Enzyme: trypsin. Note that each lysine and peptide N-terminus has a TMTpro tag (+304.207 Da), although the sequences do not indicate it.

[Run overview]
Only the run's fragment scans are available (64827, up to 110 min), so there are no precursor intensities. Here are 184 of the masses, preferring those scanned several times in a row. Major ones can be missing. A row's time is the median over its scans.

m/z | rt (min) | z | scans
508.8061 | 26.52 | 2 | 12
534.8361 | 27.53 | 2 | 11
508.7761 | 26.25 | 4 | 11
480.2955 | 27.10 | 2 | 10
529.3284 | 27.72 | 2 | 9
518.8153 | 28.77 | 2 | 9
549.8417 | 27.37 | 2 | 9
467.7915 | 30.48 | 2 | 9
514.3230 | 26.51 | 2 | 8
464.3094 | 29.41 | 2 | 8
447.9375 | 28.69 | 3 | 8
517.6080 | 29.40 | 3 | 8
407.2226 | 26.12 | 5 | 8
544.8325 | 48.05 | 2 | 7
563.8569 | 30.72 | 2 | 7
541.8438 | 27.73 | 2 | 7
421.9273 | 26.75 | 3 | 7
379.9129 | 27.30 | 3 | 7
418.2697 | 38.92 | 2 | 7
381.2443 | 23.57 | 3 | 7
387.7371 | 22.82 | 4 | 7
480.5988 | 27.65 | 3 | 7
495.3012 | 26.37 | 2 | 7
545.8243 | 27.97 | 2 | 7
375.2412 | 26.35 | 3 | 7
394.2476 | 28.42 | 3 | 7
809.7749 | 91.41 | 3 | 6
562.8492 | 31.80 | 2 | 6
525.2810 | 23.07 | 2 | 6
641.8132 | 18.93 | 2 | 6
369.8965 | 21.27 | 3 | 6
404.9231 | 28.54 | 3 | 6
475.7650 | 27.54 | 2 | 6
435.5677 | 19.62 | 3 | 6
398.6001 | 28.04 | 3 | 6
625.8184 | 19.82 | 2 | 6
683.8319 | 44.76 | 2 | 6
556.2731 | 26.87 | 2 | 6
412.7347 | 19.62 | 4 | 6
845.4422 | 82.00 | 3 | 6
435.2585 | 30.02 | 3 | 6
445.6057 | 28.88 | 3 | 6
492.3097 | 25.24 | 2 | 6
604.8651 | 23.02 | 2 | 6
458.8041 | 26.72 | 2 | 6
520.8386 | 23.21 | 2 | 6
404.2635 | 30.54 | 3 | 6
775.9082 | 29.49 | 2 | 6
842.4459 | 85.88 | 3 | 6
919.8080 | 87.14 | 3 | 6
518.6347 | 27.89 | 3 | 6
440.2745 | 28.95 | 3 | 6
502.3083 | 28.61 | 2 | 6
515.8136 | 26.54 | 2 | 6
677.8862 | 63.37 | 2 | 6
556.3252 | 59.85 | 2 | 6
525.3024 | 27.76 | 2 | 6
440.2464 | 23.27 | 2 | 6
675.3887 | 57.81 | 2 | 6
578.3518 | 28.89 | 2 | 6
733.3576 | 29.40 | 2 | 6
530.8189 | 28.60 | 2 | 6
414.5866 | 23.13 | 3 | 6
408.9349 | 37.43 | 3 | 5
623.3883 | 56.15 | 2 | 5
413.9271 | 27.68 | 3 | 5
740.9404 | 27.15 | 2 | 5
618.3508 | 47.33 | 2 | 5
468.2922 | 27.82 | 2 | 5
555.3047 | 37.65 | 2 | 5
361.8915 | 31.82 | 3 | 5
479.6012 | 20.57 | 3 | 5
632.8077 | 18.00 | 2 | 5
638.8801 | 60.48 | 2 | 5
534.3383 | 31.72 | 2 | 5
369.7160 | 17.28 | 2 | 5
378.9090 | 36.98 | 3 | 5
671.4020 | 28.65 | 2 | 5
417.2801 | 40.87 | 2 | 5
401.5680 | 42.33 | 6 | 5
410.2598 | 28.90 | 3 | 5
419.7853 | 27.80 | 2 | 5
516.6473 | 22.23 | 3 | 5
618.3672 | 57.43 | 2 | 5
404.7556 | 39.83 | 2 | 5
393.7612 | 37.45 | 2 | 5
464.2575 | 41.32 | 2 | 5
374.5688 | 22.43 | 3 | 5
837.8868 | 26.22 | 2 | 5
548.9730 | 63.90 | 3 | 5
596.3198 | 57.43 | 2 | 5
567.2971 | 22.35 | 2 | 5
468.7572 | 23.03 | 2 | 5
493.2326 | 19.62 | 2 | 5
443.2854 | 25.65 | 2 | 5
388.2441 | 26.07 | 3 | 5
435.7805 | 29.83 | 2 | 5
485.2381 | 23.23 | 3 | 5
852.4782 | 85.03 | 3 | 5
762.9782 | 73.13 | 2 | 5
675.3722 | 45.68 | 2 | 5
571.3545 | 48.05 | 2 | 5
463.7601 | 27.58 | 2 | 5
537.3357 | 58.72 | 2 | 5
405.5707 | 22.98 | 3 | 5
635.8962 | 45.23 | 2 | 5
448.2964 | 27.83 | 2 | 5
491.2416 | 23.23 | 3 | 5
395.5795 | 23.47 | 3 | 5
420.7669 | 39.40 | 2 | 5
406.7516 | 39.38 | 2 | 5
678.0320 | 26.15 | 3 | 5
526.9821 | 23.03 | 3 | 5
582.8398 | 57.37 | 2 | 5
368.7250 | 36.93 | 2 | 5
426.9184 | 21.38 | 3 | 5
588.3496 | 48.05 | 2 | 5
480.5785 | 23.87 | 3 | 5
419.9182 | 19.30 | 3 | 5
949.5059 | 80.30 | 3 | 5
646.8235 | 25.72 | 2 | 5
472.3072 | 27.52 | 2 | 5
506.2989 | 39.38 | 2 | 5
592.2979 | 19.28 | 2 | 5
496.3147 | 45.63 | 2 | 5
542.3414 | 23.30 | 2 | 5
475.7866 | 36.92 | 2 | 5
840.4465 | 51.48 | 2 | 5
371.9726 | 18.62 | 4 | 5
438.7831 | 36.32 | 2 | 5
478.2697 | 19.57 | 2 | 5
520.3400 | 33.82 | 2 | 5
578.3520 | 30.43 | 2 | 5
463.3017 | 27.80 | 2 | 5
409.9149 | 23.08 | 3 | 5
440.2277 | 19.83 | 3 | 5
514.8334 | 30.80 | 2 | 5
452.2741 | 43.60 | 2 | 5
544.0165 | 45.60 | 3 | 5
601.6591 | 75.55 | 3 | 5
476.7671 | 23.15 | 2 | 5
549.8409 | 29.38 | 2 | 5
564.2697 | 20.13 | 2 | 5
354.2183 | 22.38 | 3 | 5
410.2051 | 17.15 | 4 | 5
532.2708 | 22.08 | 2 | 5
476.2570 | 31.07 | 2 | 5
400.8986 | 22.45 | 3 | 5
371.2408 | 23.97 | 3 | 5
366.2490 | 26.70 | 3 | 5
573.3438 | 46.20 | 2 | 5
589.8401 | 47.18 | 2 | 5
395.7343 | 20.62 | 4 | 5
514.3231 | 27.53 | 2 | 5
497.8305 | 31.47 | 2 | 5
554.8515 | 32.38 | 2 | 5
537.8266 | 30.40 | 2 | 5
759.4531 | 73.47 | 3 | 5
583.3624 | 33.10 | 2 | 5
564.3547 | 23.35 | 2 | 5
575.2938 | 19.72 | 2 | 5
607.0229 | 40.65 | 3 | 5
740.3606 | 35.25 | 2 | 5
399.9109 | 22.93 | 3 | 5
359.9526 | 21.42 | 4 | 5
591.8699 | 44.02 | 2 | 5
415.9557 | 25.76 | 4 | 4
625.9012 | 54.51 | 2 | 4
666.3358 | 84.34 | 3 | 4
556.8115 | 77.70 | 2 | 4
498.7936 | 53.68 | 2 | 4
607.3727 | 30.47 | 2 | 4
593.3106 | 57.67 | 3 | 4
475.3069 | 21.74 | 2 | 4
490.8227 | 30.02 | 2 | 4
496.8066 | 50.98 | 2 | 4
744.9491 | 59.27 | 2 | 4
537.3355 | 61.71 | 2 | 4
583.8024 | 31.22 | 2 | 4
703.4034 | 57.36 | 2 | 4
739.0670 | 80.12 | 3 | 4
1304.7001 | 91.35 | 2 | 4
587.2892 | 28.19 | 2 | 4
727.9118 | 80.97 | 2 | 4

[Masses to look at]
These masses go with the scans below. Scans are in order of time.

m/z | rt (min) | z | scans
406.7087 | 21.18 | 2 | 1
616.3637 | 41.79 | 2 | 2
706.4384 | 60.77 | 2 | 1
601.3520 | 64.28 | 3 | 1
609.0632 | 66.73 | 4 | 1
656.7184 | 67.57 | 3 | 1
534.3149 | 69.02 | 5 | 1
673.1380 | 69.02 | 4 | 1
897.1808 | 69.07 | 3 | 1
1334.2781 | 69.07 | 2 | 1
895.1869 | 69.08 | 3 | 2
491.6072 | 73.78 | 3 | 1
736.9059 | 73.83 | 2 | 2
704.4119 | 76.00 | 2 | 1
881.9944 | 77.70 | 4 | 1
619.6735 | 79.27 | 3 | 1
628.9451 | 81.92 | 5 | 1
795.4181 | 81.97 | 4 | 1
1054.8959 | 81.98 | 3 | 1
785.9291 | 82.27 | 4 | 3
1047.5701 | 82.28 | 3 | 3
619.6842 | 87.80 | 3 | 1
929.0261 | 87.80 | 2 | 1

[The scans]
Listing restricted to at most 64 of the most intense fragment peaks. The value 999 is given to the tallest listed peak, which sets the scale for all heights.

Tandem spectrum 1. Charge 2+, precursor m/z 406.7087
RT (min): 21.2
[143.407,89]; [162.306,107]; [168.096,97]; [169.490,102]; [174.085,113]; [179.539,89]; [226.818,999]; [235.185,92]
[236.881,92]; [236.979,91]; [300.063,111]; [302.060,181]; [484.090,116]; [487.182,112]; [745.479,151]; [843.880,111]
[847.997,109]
Peptide: unassigned

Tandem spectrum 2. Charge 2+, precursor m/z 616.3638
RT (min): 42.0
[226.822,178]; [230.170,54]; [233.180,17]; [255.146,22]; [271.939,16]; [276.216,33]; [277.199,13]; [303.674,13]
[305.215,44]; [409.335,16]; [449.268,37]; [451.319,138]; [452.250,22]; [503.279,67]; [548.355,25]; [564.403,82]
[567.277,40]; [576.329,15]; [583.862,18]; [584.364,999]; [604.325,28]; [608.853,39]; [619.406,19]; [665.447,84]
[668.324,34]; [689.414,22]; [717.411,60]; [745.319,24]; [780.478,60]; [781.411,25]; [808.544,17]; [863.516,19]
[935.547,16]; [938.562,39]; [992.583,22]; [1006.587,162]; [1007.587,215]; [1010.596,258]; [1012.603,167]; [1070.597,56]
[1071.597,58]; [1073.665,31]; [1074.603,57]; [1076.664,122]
Peptide: no reliable match

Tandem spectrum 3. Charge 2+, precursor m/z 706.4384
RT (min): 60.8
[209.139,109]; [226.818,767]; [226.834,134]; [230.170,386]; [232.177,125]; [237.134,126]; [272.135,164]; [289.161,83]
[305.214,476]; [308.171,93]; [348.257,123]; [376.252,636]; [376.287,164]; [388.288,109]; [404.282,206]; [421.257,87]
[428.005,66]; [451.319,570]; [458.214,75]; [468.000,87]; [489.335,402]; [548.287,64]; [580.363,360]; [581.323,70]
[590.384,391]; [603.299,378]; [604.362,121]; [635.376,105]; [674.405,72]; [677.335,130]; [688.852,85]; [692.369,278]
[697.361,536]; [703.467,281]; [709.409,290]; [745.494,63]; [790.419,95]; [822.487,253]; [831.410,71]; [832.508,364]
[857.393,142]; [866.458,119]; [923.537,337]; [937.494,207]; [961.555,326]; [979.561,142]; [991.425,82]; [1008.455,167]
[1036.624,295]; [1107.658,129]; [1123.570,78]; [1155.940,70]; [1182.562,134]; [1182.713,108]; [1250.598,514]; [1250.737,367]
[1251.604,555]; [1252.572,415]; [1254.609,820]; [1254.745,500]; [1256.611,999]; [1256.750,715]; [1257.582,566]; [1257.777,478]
Peptide: ALTLEEK (confidence 99%)
Peak labels:
- 305.21: whole tag
- 348.26: a1
- 376.25: b1
- 451.32: y1
- 489.34: b2
- 580.36: y2
- 590.38: b3
- 692.37: y3-17
- 703.47: b4
- 709.41: y3
- 822.49: y4
- 832.51: b5
- 923.54: y5
- 961.56: b6
- 1036.62: y6

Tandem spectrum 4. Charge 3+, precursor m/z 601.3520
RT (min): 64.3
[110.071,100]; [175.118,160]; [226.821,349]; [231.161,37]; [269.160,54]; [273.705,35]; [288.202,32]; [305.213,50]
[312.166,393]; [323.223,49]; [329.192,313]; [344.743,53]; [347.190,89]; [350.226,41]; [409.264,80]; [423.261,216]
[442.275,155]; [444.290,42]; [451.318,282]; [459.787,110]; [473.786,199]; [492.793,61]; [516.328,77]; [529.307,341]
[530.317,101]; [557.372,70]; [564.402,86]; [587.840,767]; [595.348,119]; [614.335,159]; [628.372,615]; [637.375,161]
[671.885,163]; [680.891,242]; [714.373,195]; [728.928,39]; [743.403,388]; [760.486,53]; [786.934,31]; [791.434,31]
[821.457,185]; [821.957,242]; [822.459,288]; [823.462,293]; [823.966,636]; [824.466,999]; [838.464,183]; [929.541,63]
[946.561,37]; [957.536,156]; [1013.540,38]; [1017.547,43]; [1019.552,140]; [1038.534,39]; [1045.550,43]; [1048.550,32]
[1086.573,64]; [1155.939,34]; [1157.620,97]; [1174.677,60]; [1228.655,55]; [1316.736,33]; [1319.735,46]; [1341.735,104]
Peptide: RLAAETIDVSLPGR (confidence 99%)
Peak labels:
- 175.12: y1
- 231.16: b1^2
- 305.21: whole tag
- 312.17: y3-17
- 323.22: b3^2
- 329.19: y3
- 350.23: b4-17^2
- 423.26: b5^2
- 442.28: y4
- 473.79: b6^2
- 529.31: y5
- 557.37: b2-17
- 587.84: b8^2
- 595.35: precursor-18^3
- 628.37: y6
- 637.38: b9^2
- 671.89: b10-18^2
- 680.89: b10^2
- 728.93: b11-17^2
- 743.40: y7
- 929.54: b6-17
- 946.56: b6
- 957.54: y9
- 1086.57: y10
- 1157.62: y11
- 1174.68: b8
- 1228.66: y12
- 1341.74: y13

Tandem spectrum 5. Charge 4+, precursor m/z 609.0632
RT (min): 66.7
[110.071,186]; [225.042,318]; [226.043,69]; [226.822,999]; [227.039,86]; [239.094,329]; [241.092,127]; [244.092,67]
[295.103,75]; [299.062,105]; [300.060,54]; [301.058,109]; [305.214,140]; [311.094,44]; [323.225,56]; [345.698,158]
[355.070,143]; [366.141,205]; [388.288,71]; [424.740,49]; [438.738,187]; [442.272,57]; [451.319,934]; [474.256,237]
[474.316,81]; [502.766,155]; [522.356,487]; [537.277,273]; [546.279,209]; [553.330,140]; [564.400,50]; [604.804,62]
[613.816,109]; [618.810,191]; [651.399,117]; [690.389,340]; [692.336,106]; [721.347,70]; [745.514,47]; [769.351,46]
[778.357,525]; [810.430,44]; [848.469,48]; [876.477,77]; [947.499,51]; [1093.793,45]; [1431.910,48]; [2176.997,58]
Peptide: TFHWAGSYEGDLNEAK (confidence 99%)
Peak labels:
- 110.07: H immonium
- 244.09: NE internal
- 305.21: whole tag
- 345.70: b3^2
- 438.74: b4^2
- 451.32: y1
- 474.26: b5^2
- 502.77: b6^2
- 522.36: y2
- 537.28: b7-18^2
- 546.28: b7^2
- 553.33: b2
- 604.80: precursor-17^4
- 618.81: b8-18^2
- 651.40: y3
- 690.39: b3
- 692.34: b9^2
- 769.35: b11-18^2
- 778.36: b11^2
- 947.50: b5

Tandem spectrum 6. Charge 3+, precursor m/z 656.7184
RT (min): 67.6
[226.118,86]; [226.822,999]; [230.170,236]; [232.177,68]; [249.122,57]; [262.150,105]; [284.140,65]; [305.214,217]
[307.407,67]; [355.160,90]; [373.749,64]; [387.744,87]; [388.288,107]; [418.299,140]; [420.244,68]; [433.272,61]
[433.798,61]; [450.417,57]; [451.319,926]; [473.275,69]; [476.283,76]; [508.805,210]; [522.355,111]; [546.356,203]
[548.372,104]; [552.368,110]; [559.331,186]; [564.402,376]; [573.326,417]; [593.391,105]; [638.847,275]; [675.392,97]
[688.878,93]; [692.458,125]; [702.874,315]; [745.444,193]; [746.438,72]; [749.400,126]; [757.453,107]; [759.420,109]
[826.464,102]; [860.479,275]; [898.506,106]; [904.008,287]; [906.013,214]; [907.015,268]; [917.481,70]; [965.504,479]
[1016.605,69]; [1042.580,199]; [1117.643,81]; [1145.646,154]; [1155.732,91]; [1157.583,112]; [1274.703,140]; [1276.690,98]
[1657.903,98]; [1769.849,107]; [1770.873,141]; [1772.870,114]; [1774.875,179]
Peptide: RALEIEEMQLK (confidence 99%)
Peak labels:
- 305.21: whole tag
- 387.74: b4^2
- 451.32: y1
- 508.81: b6^2
- 564.40: y2
- 573.33: b7^2
- 638.85: b8^2
- 692.46: y3
- 702.87: b9^2
- 757.45: b4-17
- 759.42: b10^2
- 1016.61: b6
- 1145.65: b7
- 1276.69: b8

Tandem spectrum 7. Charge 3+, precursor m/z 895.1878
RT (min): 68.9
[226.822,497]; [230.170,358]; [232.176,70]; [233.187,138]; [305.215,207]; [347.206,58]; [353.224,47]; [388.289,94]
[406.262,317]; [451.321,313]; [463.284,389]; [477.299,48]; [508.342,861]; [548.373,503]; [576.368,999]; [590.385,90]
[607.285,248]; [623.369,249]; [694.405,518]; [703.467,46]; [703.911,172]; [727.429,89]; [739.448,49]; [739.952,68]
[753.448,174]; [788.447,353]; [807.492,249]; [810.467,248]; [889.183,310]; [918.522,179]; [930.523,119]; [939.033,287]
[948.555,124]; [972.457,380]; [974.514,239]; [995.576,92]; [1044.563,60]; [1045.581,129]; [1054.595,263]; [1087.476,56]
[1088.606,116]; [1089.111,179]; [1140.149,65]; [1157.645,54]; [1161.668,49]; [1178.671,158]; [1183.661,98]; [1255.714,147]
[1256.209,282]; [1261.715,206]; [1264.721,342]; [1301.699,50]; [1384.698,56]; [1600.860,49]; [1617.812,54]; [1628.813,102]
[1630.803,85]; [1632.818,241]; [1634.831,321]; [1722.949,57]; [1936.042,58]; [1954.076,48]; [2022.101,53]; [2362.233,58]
Peptide: unassigned

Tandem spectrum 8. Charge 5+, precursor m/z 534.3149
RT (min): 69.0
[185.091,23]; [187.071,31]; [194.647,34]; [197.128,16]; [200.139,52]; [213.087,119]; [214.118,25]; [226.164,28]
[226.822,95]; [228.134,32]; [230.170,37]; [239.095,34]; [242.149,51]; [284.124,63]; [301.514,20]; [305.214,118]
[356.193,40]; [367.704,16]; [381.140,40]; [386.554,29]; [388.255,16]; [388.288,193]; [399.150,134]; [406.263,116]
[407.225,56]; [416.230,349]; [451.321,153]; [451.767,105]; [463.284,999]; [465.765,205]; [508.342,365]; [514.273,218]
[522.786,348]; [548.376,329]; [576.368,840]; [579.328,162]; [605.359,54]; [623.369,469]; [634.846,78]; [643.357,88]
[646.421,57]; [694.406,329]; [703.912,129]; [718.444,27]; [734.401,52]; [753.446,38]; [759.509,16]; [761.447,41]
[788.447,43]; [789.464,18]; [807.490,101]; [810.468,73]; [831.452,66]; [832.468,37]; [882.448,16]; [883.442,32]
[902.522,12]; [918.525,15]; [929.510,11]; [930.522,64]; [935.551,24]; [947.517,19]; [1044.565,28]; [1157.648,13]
Peptide: TGIPDADKVNIQIADGK (confidence 99%)
Peak labels:
- 185.09: PD-28 internal
- 187.07: DA internal
- 200.14: NI-28 internal
- 213.09: PD internal
- 214.12: VN internal
- 226.16: y1^2
- 228.13: NI internal
- 242.15: IQ internal
- 284.12: PDA internal
- 305.21: whole tag
- 356.19: NIQ internal
- 399.15: PDAD internal
- 406.26: b1
- 451.32: y1
- 463.28: b2
- 508.34: y2
- 548.38: a3
- 576.37: b3
- 605.36: y3-18
- 623.37: y3
- 646.42: KVN internal
- 694.41: y4
- 703.91: b8^2
- 718.44: ADKV internal
- 734.40: DADK internal
- 753.45: b9^2
- 759.51: KVNI internal
- 761.45: DKVN internal
- 788.45: b5
- 807.49: y5
- 810.47: b10^2
- 831.45: PDADK internal
- 918.53: y6-17
- 930.52: PDADKV internal
- 935.55: y6

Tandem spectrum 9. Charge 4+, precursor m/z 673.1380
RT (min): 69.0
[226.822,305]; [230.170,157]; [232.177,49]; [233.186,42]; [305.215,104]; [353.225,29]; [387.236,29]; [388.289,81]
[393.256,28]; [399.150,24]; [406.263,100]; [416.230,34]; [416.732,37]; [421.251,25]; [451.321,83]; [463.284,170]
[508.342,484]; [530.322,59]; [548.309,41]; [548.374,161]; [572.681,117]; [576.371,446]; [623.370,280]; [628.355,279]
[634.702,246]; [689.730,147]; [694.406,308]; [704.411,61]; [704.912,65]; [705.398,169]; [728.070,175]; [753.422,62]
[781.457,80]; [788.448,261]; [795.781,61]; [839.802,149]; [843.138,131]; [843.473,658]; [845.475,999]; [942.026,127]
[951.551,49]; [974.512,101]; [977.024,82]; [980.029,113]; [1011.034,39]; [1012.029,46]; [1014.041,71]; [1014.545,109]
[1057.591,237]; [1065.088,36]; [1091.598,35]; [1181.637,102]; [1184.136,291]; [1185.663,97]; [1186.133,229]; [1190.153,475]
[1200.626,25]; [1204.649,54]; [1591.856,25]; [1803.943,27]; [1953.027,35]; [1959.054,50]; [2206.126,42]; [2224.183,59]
Peptide: none found

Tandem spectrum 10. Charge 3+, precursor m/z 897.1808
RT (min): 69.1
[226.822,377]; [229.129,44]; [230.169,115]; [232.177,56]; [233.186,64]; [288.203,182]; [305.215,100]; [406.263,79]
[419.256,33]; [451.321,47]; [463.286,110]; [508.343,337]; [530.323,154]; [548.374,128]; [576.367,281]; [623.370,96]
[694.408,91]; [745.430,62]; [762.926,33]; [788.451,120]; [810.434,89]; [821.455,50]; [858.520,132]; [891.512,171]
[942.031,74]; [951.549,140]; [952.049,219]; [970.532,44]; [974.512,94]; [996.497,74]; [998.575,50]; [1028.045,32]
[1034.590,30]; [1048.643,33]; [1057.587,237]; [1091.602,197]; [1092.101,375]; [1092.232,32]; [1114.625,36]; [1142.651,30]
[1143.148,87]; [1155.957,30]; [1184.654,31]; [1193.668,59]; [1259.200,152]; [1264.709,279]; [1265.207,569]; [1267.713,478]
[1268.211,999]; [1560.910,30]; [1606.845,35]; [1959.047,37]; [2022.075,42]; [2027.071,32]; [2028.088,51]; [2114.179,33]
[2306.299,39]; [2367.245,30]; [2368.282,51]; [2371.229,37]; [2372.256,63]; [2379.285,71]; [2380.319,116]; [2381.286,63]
Peptide: unassigned

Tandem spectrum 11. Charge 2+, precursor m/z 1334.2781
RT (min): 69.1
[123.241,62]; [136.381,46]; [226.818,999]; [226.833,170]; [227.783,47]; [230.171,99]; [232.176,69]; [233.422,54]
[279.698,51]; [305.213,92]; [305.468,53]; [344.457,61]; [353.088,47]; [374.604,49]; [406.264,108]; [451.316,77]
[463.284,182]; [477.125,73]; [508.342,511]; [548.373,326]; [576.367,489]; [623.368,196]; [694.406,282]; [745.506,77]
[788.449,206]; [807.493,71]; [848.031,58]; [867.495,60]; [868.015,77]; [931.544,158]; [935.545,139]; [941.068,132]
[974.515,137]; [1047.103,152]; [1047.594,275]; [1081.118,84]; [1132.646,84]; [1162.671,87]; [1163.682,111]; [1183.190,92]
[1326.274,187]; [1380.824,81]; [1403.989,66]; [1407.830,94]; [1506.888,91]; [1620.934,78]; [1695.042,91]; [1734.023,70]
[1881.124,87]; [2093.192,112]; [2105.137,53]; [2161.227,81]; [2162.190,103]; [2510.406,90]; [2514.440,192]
Same neutral mass as scan 8, at another charge and at about the same time. Recurring here: that scan's b3, b5, y1, y2, y3, y4, y5 and y6.
Peptide: TGIPDADKVNIQIADGK (confidence 99%)
Peak labels:
- 305.21: whole tag
- 406.26: b1
- 451.32: y1
- 463.28: b2
- 508.34: y2
- 548.37: a3
- 576.37: b3
- 623.37: y3
- 694.41: y4
- 788.45: b5
- 807.49: y5
- 931.54: y12-18^2
- 935.55: y6
- 974.52: b7
- 1162.67: y8
- 1163.68: y8 isotope

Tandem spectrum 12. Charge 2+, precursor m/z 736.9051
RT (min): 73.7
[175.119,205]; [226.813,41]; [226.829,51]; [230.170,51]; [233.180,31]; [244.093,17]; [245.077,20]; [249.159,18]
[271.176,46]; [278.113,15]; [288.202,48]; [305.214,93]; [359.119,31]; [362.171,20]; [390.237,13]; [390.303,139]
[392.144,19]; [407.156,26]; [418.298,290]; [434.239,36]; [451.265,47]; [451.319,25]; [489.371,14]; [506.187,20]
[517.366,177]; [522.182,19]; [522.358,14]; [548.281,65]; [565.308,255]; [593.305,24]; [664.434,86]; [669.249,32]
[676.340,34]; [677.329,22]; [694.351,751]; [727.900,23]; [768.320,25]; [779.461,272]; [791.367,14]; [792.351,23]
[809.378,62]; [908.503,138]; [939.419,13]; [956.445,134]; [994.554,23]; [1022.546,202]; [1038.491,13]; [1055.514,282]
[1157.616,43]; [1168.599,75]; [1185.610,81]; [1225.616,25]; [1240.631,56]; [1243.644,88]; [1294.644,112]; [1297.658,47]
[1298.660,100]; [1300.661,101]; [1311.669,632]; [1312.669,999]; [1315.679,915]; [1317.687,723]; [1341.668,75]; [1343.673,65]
Peptide: IVFDENYIR (confidence 99%)
Peak labels:
- 175.12: y1
- 244.09: EN internal
- 245.08: DE internal
- 271.18: y2-17
- 278.11: NY internal
- 288.20: y2
- 305.21: whole tag
- 359.12: DEN internal
- 362.17: VFD internal
- 390.30: a1
- 392.14: FDE internal
- 407.16: ENY internal
- 418.30: b1
- 434.24: y3-17
- 451.27: y3
- 489.37: a2
- 506.19: FDEN internal
- 517.37: b2
- 522.18: DENY internal
- 548.28: y4-17
- 565.31: y4
- 664.43: b3
- 676.34: y5-18
- 677.33: y5-17
- 694.35: y5
- 727.90: precursor-18^2
- 779.46: b4
- 791.37: y6-18
- 792.35: y6-17
- 809.38: y6
- 908.50: b5
- 939.42: y7-17
- 956.45: y7
- 994.55: a6
- 1022.55: b6
- 1038.49: y8-17
- 1055.51: y8
- 1157.62: a7
- 1185.61: b7

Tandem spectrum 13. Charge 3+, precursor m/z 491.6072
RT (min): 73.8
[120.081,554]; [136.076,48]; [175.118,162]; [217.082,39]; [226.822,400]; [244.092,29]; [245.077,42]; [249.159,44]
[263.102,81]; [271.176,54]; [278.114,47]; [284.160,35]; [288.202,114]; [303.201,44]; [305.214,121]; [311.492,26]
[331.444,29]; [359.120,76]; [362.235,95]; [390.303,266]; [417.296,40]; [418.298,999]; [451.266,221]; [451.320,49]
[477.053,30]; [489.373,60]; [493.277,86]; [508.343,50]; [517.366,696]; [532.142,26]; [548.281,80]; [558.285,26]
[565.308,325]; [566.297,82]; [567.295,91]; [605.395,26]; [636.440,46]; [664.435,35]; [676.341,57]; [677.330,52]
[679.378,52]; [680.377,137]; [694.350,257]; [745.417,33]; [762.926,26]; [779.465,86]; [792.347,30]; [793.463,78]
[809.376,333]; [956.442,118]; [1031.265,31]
The same neutral mass as scan 12, in a different charge state and at about the same time. Shared peaks include scan 12's b4, y1, y2, y3, y4, y5, y6 and y7.
Peptide: IVFDENYIR (confidence 99%)
Peak labels:
- 120.08: F immonium
- 136.08: Y immonium
- 175.12: y1
- 217.08: DE-28 internal
- 244.09: EN internal
- 245.08: DE internal
- 263.10: FD internal
- 271.18: y2-17
- 278.11: NY internal
- 288.20: y2
- 305.21: whole tag
- 359.12: DEN internal
- 390.30: a1
- 418.30: b1
- 451.27: y3
- 489.37: a2
- 517.37: b2
- 548.28: y4-17
- 565.31: y4
- 636.44: a3
- 664.44: b3
- 676.34: y5-18
- 677.33: y5-17
- 694.35: y5
- 779.47: b4
- 792.35: y6-17
- 809.38: y6
- 956.44: y7

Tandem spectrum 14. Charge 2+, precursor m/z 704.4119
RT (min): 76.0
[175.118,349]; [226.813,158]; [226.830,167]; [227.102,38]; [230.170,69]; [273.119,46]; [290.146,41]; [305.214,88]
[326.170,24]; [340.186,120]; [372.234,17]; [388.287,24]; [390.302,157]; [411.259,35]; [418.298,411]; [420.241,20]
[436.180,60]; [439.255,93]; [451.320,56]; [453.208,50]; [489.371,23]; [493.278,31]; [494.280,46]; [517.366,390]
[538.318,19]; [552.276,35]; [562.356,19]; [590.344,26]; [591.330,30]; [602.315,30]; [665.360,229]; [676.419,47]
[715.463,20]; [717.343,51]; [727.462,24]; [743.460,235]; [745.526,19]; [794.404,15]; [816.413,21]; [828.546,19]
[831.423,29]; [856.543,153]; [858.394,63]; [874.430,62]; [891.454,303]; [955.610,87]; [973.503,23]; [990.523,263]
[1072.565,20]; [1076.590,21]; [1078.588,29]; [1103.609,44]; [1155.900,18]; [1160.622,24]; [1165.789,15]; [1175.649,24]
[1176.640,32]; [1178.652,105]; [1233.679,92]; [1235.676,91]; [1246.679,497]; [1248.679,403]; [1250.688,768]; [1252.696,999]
Peptide: IVPELVYDR (confidence 99%)
Peak labels:
- 175.12: y1
- 273.12: y2-17
- 290.15: y2
- 305.21: whole tag
- 326.17: VPE internal
- 340.19: PEL internal
- 390.30: a1
- 418.30: b1
- 436.18: y3-17
- 439.26: VPEL internal
- 453.21: y3
- 489.37: a2
- 517.37: b2
- 552.28: y4
- 602.32: PELVY internal
- 665.36: y5
- 715.46: a4
- 717.34: PELVYD internal
- 743.46: b4
- 794.40: y6
- 828.55: a5
- 856.54: b5
- 874.43: y7-17
- 891.45: y7
- 955.61: b6
- 973.50: y8-17
- 990.52: y8

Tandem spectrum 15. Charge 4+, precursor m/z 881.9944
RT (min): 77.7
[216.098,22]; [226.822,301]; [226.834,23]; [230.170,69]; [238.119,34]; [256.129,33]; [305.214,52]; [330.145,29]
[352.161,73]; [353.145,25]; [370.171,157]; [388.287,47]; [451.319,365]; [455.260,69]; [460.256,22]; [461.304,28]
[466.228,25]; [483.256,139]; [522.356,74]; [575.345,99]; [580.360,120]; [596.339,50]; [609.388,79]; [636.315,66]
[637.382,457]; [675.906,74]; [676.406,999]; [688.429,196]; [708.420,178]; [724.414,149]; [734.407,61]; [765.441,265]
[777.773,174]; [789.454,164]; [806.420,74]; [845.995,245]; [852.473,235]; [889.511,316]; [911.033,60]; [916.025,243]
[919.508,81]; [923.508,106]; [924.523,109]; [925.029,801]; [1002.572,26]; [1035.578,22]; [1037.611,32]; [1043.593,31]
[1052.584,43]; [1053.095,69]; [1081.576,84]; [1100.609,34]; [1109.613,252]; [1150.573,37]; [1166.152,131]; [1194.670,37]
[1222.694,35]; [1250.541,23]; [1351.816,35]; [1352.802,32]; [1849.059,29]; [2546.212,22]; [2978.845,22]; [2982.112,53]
Peptide: SEDGIIKPEISAPGTNIISAASGAGEK (confidence 99%)
Peak labels:
- 216.10: TN internal
- 238.12: SAP-18 internal
- 256.13: SAP internal
- 305.21: whole tag
- 370.17: PGTN internal
- 451.32: y1
- 483.26: PGTNI internal
- 580.36: y2
- 596.34: PGTNII internal
- 636.32: b3
- 637.38: y3
- 676.41: b7^2
- 708.42: y4
- 765.44: y5
- 789.45: b9^2
- 806.42: b5
- 846.00: b10^2
- 852.47: y6
- 889.51: b11^2
- 916.03: b12-18^2
- 919.51: b6
- 923.51: y7
- 925.03: b12^2
- 1043.59: b15-18^2
- 1052.58: b15^2
- 1081.58: y9
- 1100.61: b16-18^2
- 1109.61: b16^2
- 1166.15: b17^2
- 1194.67: y10
- 1222.69: b18^2
- 1351.82: b7
- 1849.06: b12

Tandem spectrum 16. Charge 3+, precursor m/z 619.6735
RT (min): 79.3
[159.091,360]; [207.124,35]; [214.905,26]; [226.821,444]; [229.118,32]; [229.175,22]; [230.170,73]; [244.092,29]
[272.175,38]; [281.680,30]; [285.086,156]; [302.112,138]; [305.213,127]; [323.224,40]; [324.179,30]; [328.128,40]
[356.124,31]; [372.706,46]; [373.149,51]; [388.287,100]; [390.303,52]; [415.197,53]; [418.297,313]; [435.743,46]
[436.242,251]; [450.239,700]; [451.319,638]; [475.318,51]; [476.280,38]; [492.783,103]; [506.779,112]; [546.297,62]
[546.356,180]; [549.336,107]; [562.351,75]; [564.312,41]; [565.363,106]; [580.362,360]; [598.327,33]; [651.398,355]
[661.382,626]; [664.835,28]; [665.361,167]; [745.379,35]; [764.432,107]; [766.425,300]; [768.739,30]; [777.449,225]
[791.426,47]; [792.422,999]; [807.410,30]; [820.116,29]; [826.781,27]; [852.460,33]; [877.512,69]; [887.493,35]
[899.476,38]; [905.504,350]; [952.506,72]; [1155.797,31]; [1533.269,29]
Peptide: IGAN(+0.98)MIWDAEK (confidence 99%)
Peak labels:
- 159.09: W immonium
- 244.09: GAN(+0.98) internal
- 281.68: y2-18^2
- 302.11: WD internal
- 305.21: whole tag
- 373.15: WDA internal
- 390.30: a1
- 415.20: IWD internal
- 418.30: b1
- 451.32: y1
- 475.32: b2
- 546.36: b3
- 562.35: y2-18
- 580.36: y2
- 651.40: y3
- 661.38: b4
- 764.43: a5
- 766.43: y4
- 792.42: b5
- 877.51: a6
- 887.49: b6-18
- 905.50: b6
- 952.51: y5

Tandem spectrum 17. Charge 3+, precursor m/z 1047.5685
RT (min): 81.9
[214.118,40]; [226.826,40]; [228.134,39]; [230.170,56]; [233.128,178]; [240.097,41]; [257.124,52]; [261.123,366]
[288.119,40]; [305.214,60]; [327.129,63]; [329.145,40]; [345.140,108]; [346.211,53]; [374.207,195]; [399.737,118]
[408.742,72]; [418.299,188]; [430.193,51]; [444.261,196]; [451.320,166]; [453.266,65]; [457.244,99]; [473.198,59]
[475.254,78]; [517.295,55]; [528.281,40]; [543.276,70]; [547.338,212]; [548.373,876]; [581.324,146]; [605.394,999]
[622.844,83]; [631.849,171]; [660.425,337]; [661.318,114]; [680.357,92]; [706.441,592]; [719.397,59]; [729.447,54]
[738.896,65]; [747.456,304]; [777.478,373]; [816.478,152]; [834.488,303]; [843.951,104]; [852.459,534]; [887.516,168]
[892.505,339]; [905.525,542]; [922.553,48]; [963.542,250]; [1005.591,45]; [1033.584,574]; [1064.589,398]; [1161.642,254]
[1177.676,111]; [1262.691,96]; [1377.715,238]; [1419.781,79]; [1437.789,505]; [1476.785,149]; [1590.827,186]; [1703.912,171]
Peptide: IELSSAQQTDVNLPYITADATGPK (confidence 99%)
Peak labels:
- 214.12: VN internal
- 228.13: NL internal
- 233.13: PY-28 internal
- 257.12: QQ internal
- 261.12: PY internal
- 288.12: TAD internal
- 305.21: whole tag
- 327.13: QTD-18 internal
- 329.15: DVN internal
- 345.14: QTD internal
- 374.21: LPY internal
- 418.30: b1
- 430.19: TDVN internal
- 451.32: y1
- 473.20: QQTD internal
- 475.25: PYIT internal
- 547.34: b2
- 548.37: y2
- 605.39: y3
- 660.43: b3
- 661.32: PYITAD internal
- 706.44: y4
- 719.40: y11^2
- 729.45: b4-18
- 747.46: b4
- 777.48: y5
- 816.48: b5-18
- 834.49: b5
- 887.52: b6-18
- 892.51: y6
- 905.53: b6
- 963.54: y7
- 1005.59: a7
- 1033.58: b7
- 1064.59: y8
- 1161.64: b8
- 1177.68: y9
- 1262.69: b9
- 1377.72: b10
- 1419.78: y11-18
- 1437.79: y11
- 1476.79: b11
- 1590.83: b12
- 1703.91: b13

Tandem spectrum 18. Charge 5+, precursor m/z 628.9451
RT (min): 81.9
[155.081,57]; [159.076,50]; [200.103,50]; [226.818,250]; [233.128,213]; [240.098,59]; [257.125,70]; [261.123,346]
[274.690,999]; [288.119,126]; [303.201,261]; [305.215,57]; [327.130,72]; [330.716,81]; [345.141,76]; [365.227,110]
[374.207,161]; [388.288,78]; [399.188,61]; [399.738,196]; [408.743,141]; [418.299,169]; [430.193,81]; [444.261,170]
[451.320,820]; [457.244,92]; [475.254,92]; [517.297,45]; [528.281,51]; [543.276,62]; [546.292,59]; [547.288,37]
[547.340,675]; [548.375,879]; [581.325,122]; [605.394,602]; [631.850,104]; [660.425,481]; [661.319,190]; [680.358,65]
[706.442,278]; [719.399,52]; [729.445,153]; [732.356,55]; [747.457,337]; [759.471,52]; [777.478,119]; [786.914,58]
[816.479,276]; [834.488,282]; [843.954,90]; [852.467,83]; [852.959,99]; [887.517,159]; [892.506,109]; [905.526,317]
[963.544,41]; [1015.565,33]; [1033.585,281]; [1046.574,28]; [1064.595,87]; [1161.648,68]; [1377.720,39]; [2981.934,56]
Same neutral mass as scan 17, at another charge and at about the same time. Recurring here: that scan's y2, y3, y4, y5, y6, y7, y8 and y11^2.
Peptide: IELSSAQQTDVNLPYITADATGPK (confidence 99%)
Peak labels:
- 155.08: GP internal
- 159.08: SA internal
- 200.10: AQ internal
- 233.13: PY-28 internal
- 257.13: QQ internal
- 261.12: PY internal
- 274.69: y2^2
- 288.12: TAD internal
- 303.20: y3^2
- 305.22: whole tag
- 327.13: QTD-18 internal
- 345.14: QTD internal
- 374.21: LPY internal
- 418.30: b1
- 430.19: TDVN internal
- 451.32: y1
- 475.25: PYIT internal
- 546.29: PYITA internal
- 547.34: b2
- 548.38: y2
- 605.39: y3
- 660.43: b3
- 661.32: PYITAD internal
- 706.44: y4
- 719.40: y11^2
- 729.45: b4-18
- 747.46: b4
- 759.47: y5-18
- 777.48: y5
- 816.48: b5-18
- 834.49: b5
- 887.52: b6-18
- 892.51: y6
- 905.53: b6
- 963.54: y7
- 1033.59: b7
- 1046.57: y8-18
- 1064.60: y8
- 1161.65: b8
- 1377.72: b10

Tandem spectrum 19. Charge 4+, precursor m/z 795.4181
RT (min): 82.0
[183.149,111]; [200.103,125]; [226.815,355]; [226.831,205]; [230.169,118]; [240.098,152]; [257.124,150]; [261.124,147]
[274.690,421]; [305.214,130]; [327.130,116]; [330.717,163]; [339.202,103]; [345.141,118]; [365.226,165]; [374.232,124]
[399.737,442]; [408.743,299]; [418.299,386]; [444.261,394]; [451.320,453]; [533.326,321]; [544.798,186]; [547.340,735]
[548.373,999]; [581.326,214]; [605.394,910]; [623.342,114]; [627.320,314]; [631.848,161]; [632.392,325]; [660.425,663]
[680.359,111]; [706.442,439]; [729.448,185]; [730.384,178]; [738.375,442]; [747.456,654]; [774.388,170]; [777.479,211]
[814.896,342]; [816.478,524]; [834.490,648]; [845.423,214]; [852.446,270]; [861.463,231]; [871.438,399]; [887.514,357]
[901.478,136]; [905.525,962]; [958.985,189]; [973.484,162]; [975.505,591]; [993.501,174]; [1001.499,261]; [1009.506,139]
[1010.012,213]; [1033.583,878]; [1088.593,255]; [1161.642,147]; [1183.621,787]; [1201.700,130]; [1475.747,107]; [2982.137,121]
Relative to scan 18, the neutral mass is about 37.95 Da heavier. Shared peaks include that scan's b7, b8, y1, y2, y2^2, y3, y4 and y5. Shifted by that mass, divided by the ion's charge: scan 18's y7 to 1001.50, y11^2 to 738.38.
Peptide: IELSSAQQTDVNLPYITADATGPK plus a potassium ion in place of a proton (+37.956 Da), site not determined (confidence 90%)
Peak labels:
- 200.10: AQ internal
- 257.12: QQ internal
- 261.12: PY internal
- 274.69: y2^2
- 305.21: whole tag
- 327.13: QTD-18 internal
- 345.14: QTD internal
- 418.30: b1
- 451.32: y1
- 547.34: b2
- 548.37: y2
- 605.39: y3
- 660.43: b3
- 706.44: y4
- 729.45: b4-18
- 738.38: y11^2
- 747.46: b4
- 777.48: y5
- 816.48: b5-18
- 834.49: b5
- 887.51: b6-18
- 901.48: y14^2
- 905.53: b6
- 958.99: y15^2
- 1001.50: y7
- 1009.51: y16^2
- 1010.01: y16^2 isotope
- 1033.58: b7
- 1161.64: b8
- 1475.75: y11

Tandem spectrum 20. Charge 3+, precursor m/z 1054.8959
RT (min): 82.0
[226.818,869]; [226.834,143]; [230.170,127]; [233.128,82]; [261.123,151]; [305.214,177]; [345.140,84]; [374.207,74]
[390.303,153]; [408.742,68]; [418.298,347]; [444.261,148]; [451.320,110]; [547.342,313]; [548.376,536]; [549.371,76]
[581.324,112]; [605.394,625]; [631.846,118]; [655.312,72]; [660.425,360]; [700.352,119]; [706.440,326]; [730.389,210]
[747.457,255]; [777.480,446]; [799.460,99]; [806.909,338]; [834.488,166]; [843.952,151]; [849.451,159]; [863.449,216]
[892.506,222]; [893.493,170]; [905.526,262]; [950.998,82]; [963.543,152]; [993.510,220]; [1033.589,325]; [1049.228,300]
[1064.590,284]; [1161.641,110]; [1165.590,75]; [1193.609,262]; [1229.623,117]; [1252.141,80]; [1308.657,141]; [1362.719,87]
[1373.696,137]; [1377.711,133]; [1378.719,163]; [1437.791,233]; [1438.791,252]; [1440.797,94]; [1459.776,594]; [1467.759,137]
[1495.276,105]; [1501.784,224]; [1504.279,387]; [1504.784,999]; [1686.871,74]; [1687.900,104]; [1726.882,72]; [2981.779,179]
Peptide: no confident match

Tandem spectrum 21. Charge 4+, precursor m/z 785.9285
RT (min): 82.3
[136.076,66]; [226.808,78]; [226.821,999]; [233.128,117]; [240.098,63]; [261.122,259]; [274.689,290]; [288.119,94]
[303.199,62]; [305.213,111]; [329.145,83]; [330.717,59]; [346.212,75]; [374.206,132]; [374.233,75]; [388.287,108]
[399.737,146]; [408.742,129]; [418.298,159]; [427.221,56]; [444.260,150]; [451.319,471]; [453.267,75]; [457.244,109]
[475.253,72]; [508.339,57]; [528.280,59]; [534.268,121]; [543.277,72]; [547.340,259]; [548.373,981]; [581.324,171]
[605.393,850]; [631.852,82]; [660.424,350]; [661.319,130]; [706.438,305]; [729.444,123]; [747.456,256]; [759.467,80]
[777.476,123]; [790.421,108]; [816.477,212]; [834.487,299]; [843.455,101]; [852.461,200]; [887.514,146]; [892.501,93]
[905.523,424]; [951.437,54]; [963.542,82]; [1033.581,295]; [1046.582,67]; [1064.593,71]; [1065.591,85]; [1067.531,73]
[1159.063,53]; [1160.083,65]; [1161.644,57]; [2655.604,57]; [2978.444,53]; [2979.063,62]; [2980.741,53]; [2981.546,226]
Same neutral mass as scan 17, in a different charge state and at about the same time. Shared peaks include that scan's y1, y2, y3, y4, y5, y6, y7 and y8.
Peptide: IELSSAQQTDVNLPYITADATGPK (confidence 99%)
Peak labels:
- 136.08: Y immonium
- 233.13: PY-28 internal
- 261.12: PY internal
- 274.69: y2^2
- 288.12: TAD internal
- 303.20: y3^2
- 305.21: whole tag
- 329.15: DVN internal
- 374.21: LPY internal
- 418.30: b1
- 451.32: y1
- 475.25: PYIT internal
- 547.34: b2
- 548.37: y2
- 605.39: y3
- 660.42: b3
- 661.32: PYITAD internal
- 706.44: y4
- 729.44: b4-18
- 747.46: b4
- 759.47: y5-18
- 777.48: y5
- 816.48: b5-18
- 834.49: b5
- 887.51: b6-18
- 892.50: y6
- 905.52: b6
- 963.54: y7
- 1033.58: b7
- 1046.58: y8-18
- 1064.59: y8
- 1065.59: y8 isotope
- 1161.64: b8

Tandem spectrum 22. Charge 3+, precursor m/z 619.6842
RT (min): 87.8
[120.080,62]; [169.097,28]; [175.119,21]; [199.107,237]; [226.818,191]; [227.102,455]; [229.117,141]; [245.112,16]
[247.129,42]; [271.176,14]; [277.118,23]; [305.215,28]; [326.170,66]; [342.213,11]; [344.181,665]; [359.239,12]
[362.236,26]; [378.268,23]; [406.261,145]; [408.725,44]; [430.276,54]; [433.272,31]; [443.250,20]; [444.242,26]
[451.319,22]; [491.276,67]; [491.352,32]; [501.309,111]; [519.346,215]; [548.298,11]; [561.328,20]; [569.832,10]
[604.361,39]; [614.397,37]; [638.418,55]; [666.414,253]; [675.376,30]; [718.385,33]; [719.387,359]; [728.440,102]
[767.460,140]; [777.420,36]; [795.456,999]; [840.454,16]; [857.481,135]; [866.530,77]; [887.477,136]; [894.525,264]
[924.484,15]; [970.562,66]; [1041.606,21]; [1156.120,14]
Peptide: GELDPALENLAAALR (confidence 99%)
Peak labels:
- 175.12: y1
- 271.18: y2-17
- 305.22: whole tag
- 326.17: LDP internal
- 342.21: y3-17
- 359.24: y3
- 362.24: b1
- 430.28: y4
- 491.28: b2
- 501.31: y5
- 569.83: y11^2
- 604.36: b3
- 614.40: y6
- 675.38: y13-17^2
- 719.39: b4
- 728.44: y7
- 840.45: y8-17
- 857.48: y8
- 887.48: b6
- 970.56: y9
- 1041.61: y10
Another precursor seems to contribute: TLFEVPEV, 2+, precursor 619.35. Ions: y2 247.13, y3 344.18, y4 443.25, b2 519.35, b3 666.41, b4 795.46, b5 894.53

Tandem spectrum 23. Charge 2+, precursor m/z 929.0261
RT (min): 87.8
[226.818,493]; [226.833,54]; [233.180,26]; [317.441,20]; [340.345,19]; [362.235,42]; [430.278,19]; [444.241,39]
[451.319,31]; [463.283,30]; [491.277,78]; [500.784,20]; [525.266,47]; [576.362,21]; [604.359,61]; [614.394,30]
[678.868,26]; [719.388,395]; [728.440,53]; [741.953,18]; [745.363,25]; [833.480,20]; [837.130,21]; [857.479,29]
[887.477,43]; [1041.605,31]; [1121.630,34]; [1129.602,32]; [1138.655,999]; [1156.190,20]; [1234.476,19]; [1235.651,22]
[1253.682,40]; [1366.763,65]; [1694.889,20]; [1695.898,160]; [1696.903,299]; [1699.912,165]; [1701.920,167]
Same neutral mass as scan 22, at another charge and at about the same time. The peaks in common include that scan's b3, b4, b6, y4, y6, y7, y8 and y10.
Peptide: GELDPALENLAAALR (confidence 99%)
Peak labels:
- 362.24: b1
- 430.28: y4
- 463.28: a2
- 491.28: b2
- 525.27: PALEN internal
- 576.36: a3
- 604.36: b3
- 614.39: y6
- 719.39: b4
- 728.44: y7
- 857.48: y8
- 887.48: b6
- 1041.61: y10
- 1121.63: y11-17
- 1129.60: b8
- 1138.66: y11
- 1253.68: y12
- 1366.76: y13

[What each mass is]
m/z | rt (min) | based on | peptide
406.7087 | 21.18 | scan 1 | unknown
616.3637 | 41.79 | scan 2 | unknown
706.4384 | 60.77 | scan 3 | ALTLEEK
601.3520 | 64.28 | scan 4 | RLAAETIDVSLPGR
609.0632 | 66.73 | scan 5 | TFHWAGSYEGDLNEAK
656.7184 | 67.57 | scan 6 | RALEIEEMQLK
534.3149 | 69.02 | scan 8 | TGIPDADKVNIQIADGK
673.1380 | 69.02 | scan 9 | unknown
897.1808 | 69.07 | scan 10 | unknown
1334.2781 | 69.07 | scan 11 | TGIPDADKVNIQIADGK
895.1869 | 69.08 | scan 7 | unknown
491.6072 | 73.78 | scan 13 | IVFDENYIR
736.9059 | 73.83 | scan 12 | IVFDENYIR
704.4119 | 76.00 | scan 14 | IVPELVYDR
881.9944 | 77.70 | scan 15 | SEDGIIKPEISAPGTNIISAASGAGEK
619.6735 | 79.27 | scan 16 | IGAN(+0.98)MIWDAEK
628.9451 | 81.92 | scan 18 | IELSSAQQTDVNLPYITADATGPK
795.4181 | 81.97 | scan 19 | IELSSAQQTDVNLPYITADATGPK plus a potassium ion in place of a proton (+37.956 Da), site not determined
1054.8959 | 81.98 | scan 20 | unknown
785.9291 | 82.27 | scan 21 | IELSSAQQTDVNLPYITADATGPK
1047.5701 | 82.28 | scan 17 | IELSSAQQTDVNLPYITADATGPK
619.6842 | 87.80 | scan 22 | GELDPALENLAAALR
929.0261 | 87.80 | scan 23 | GELDPALENLAAALR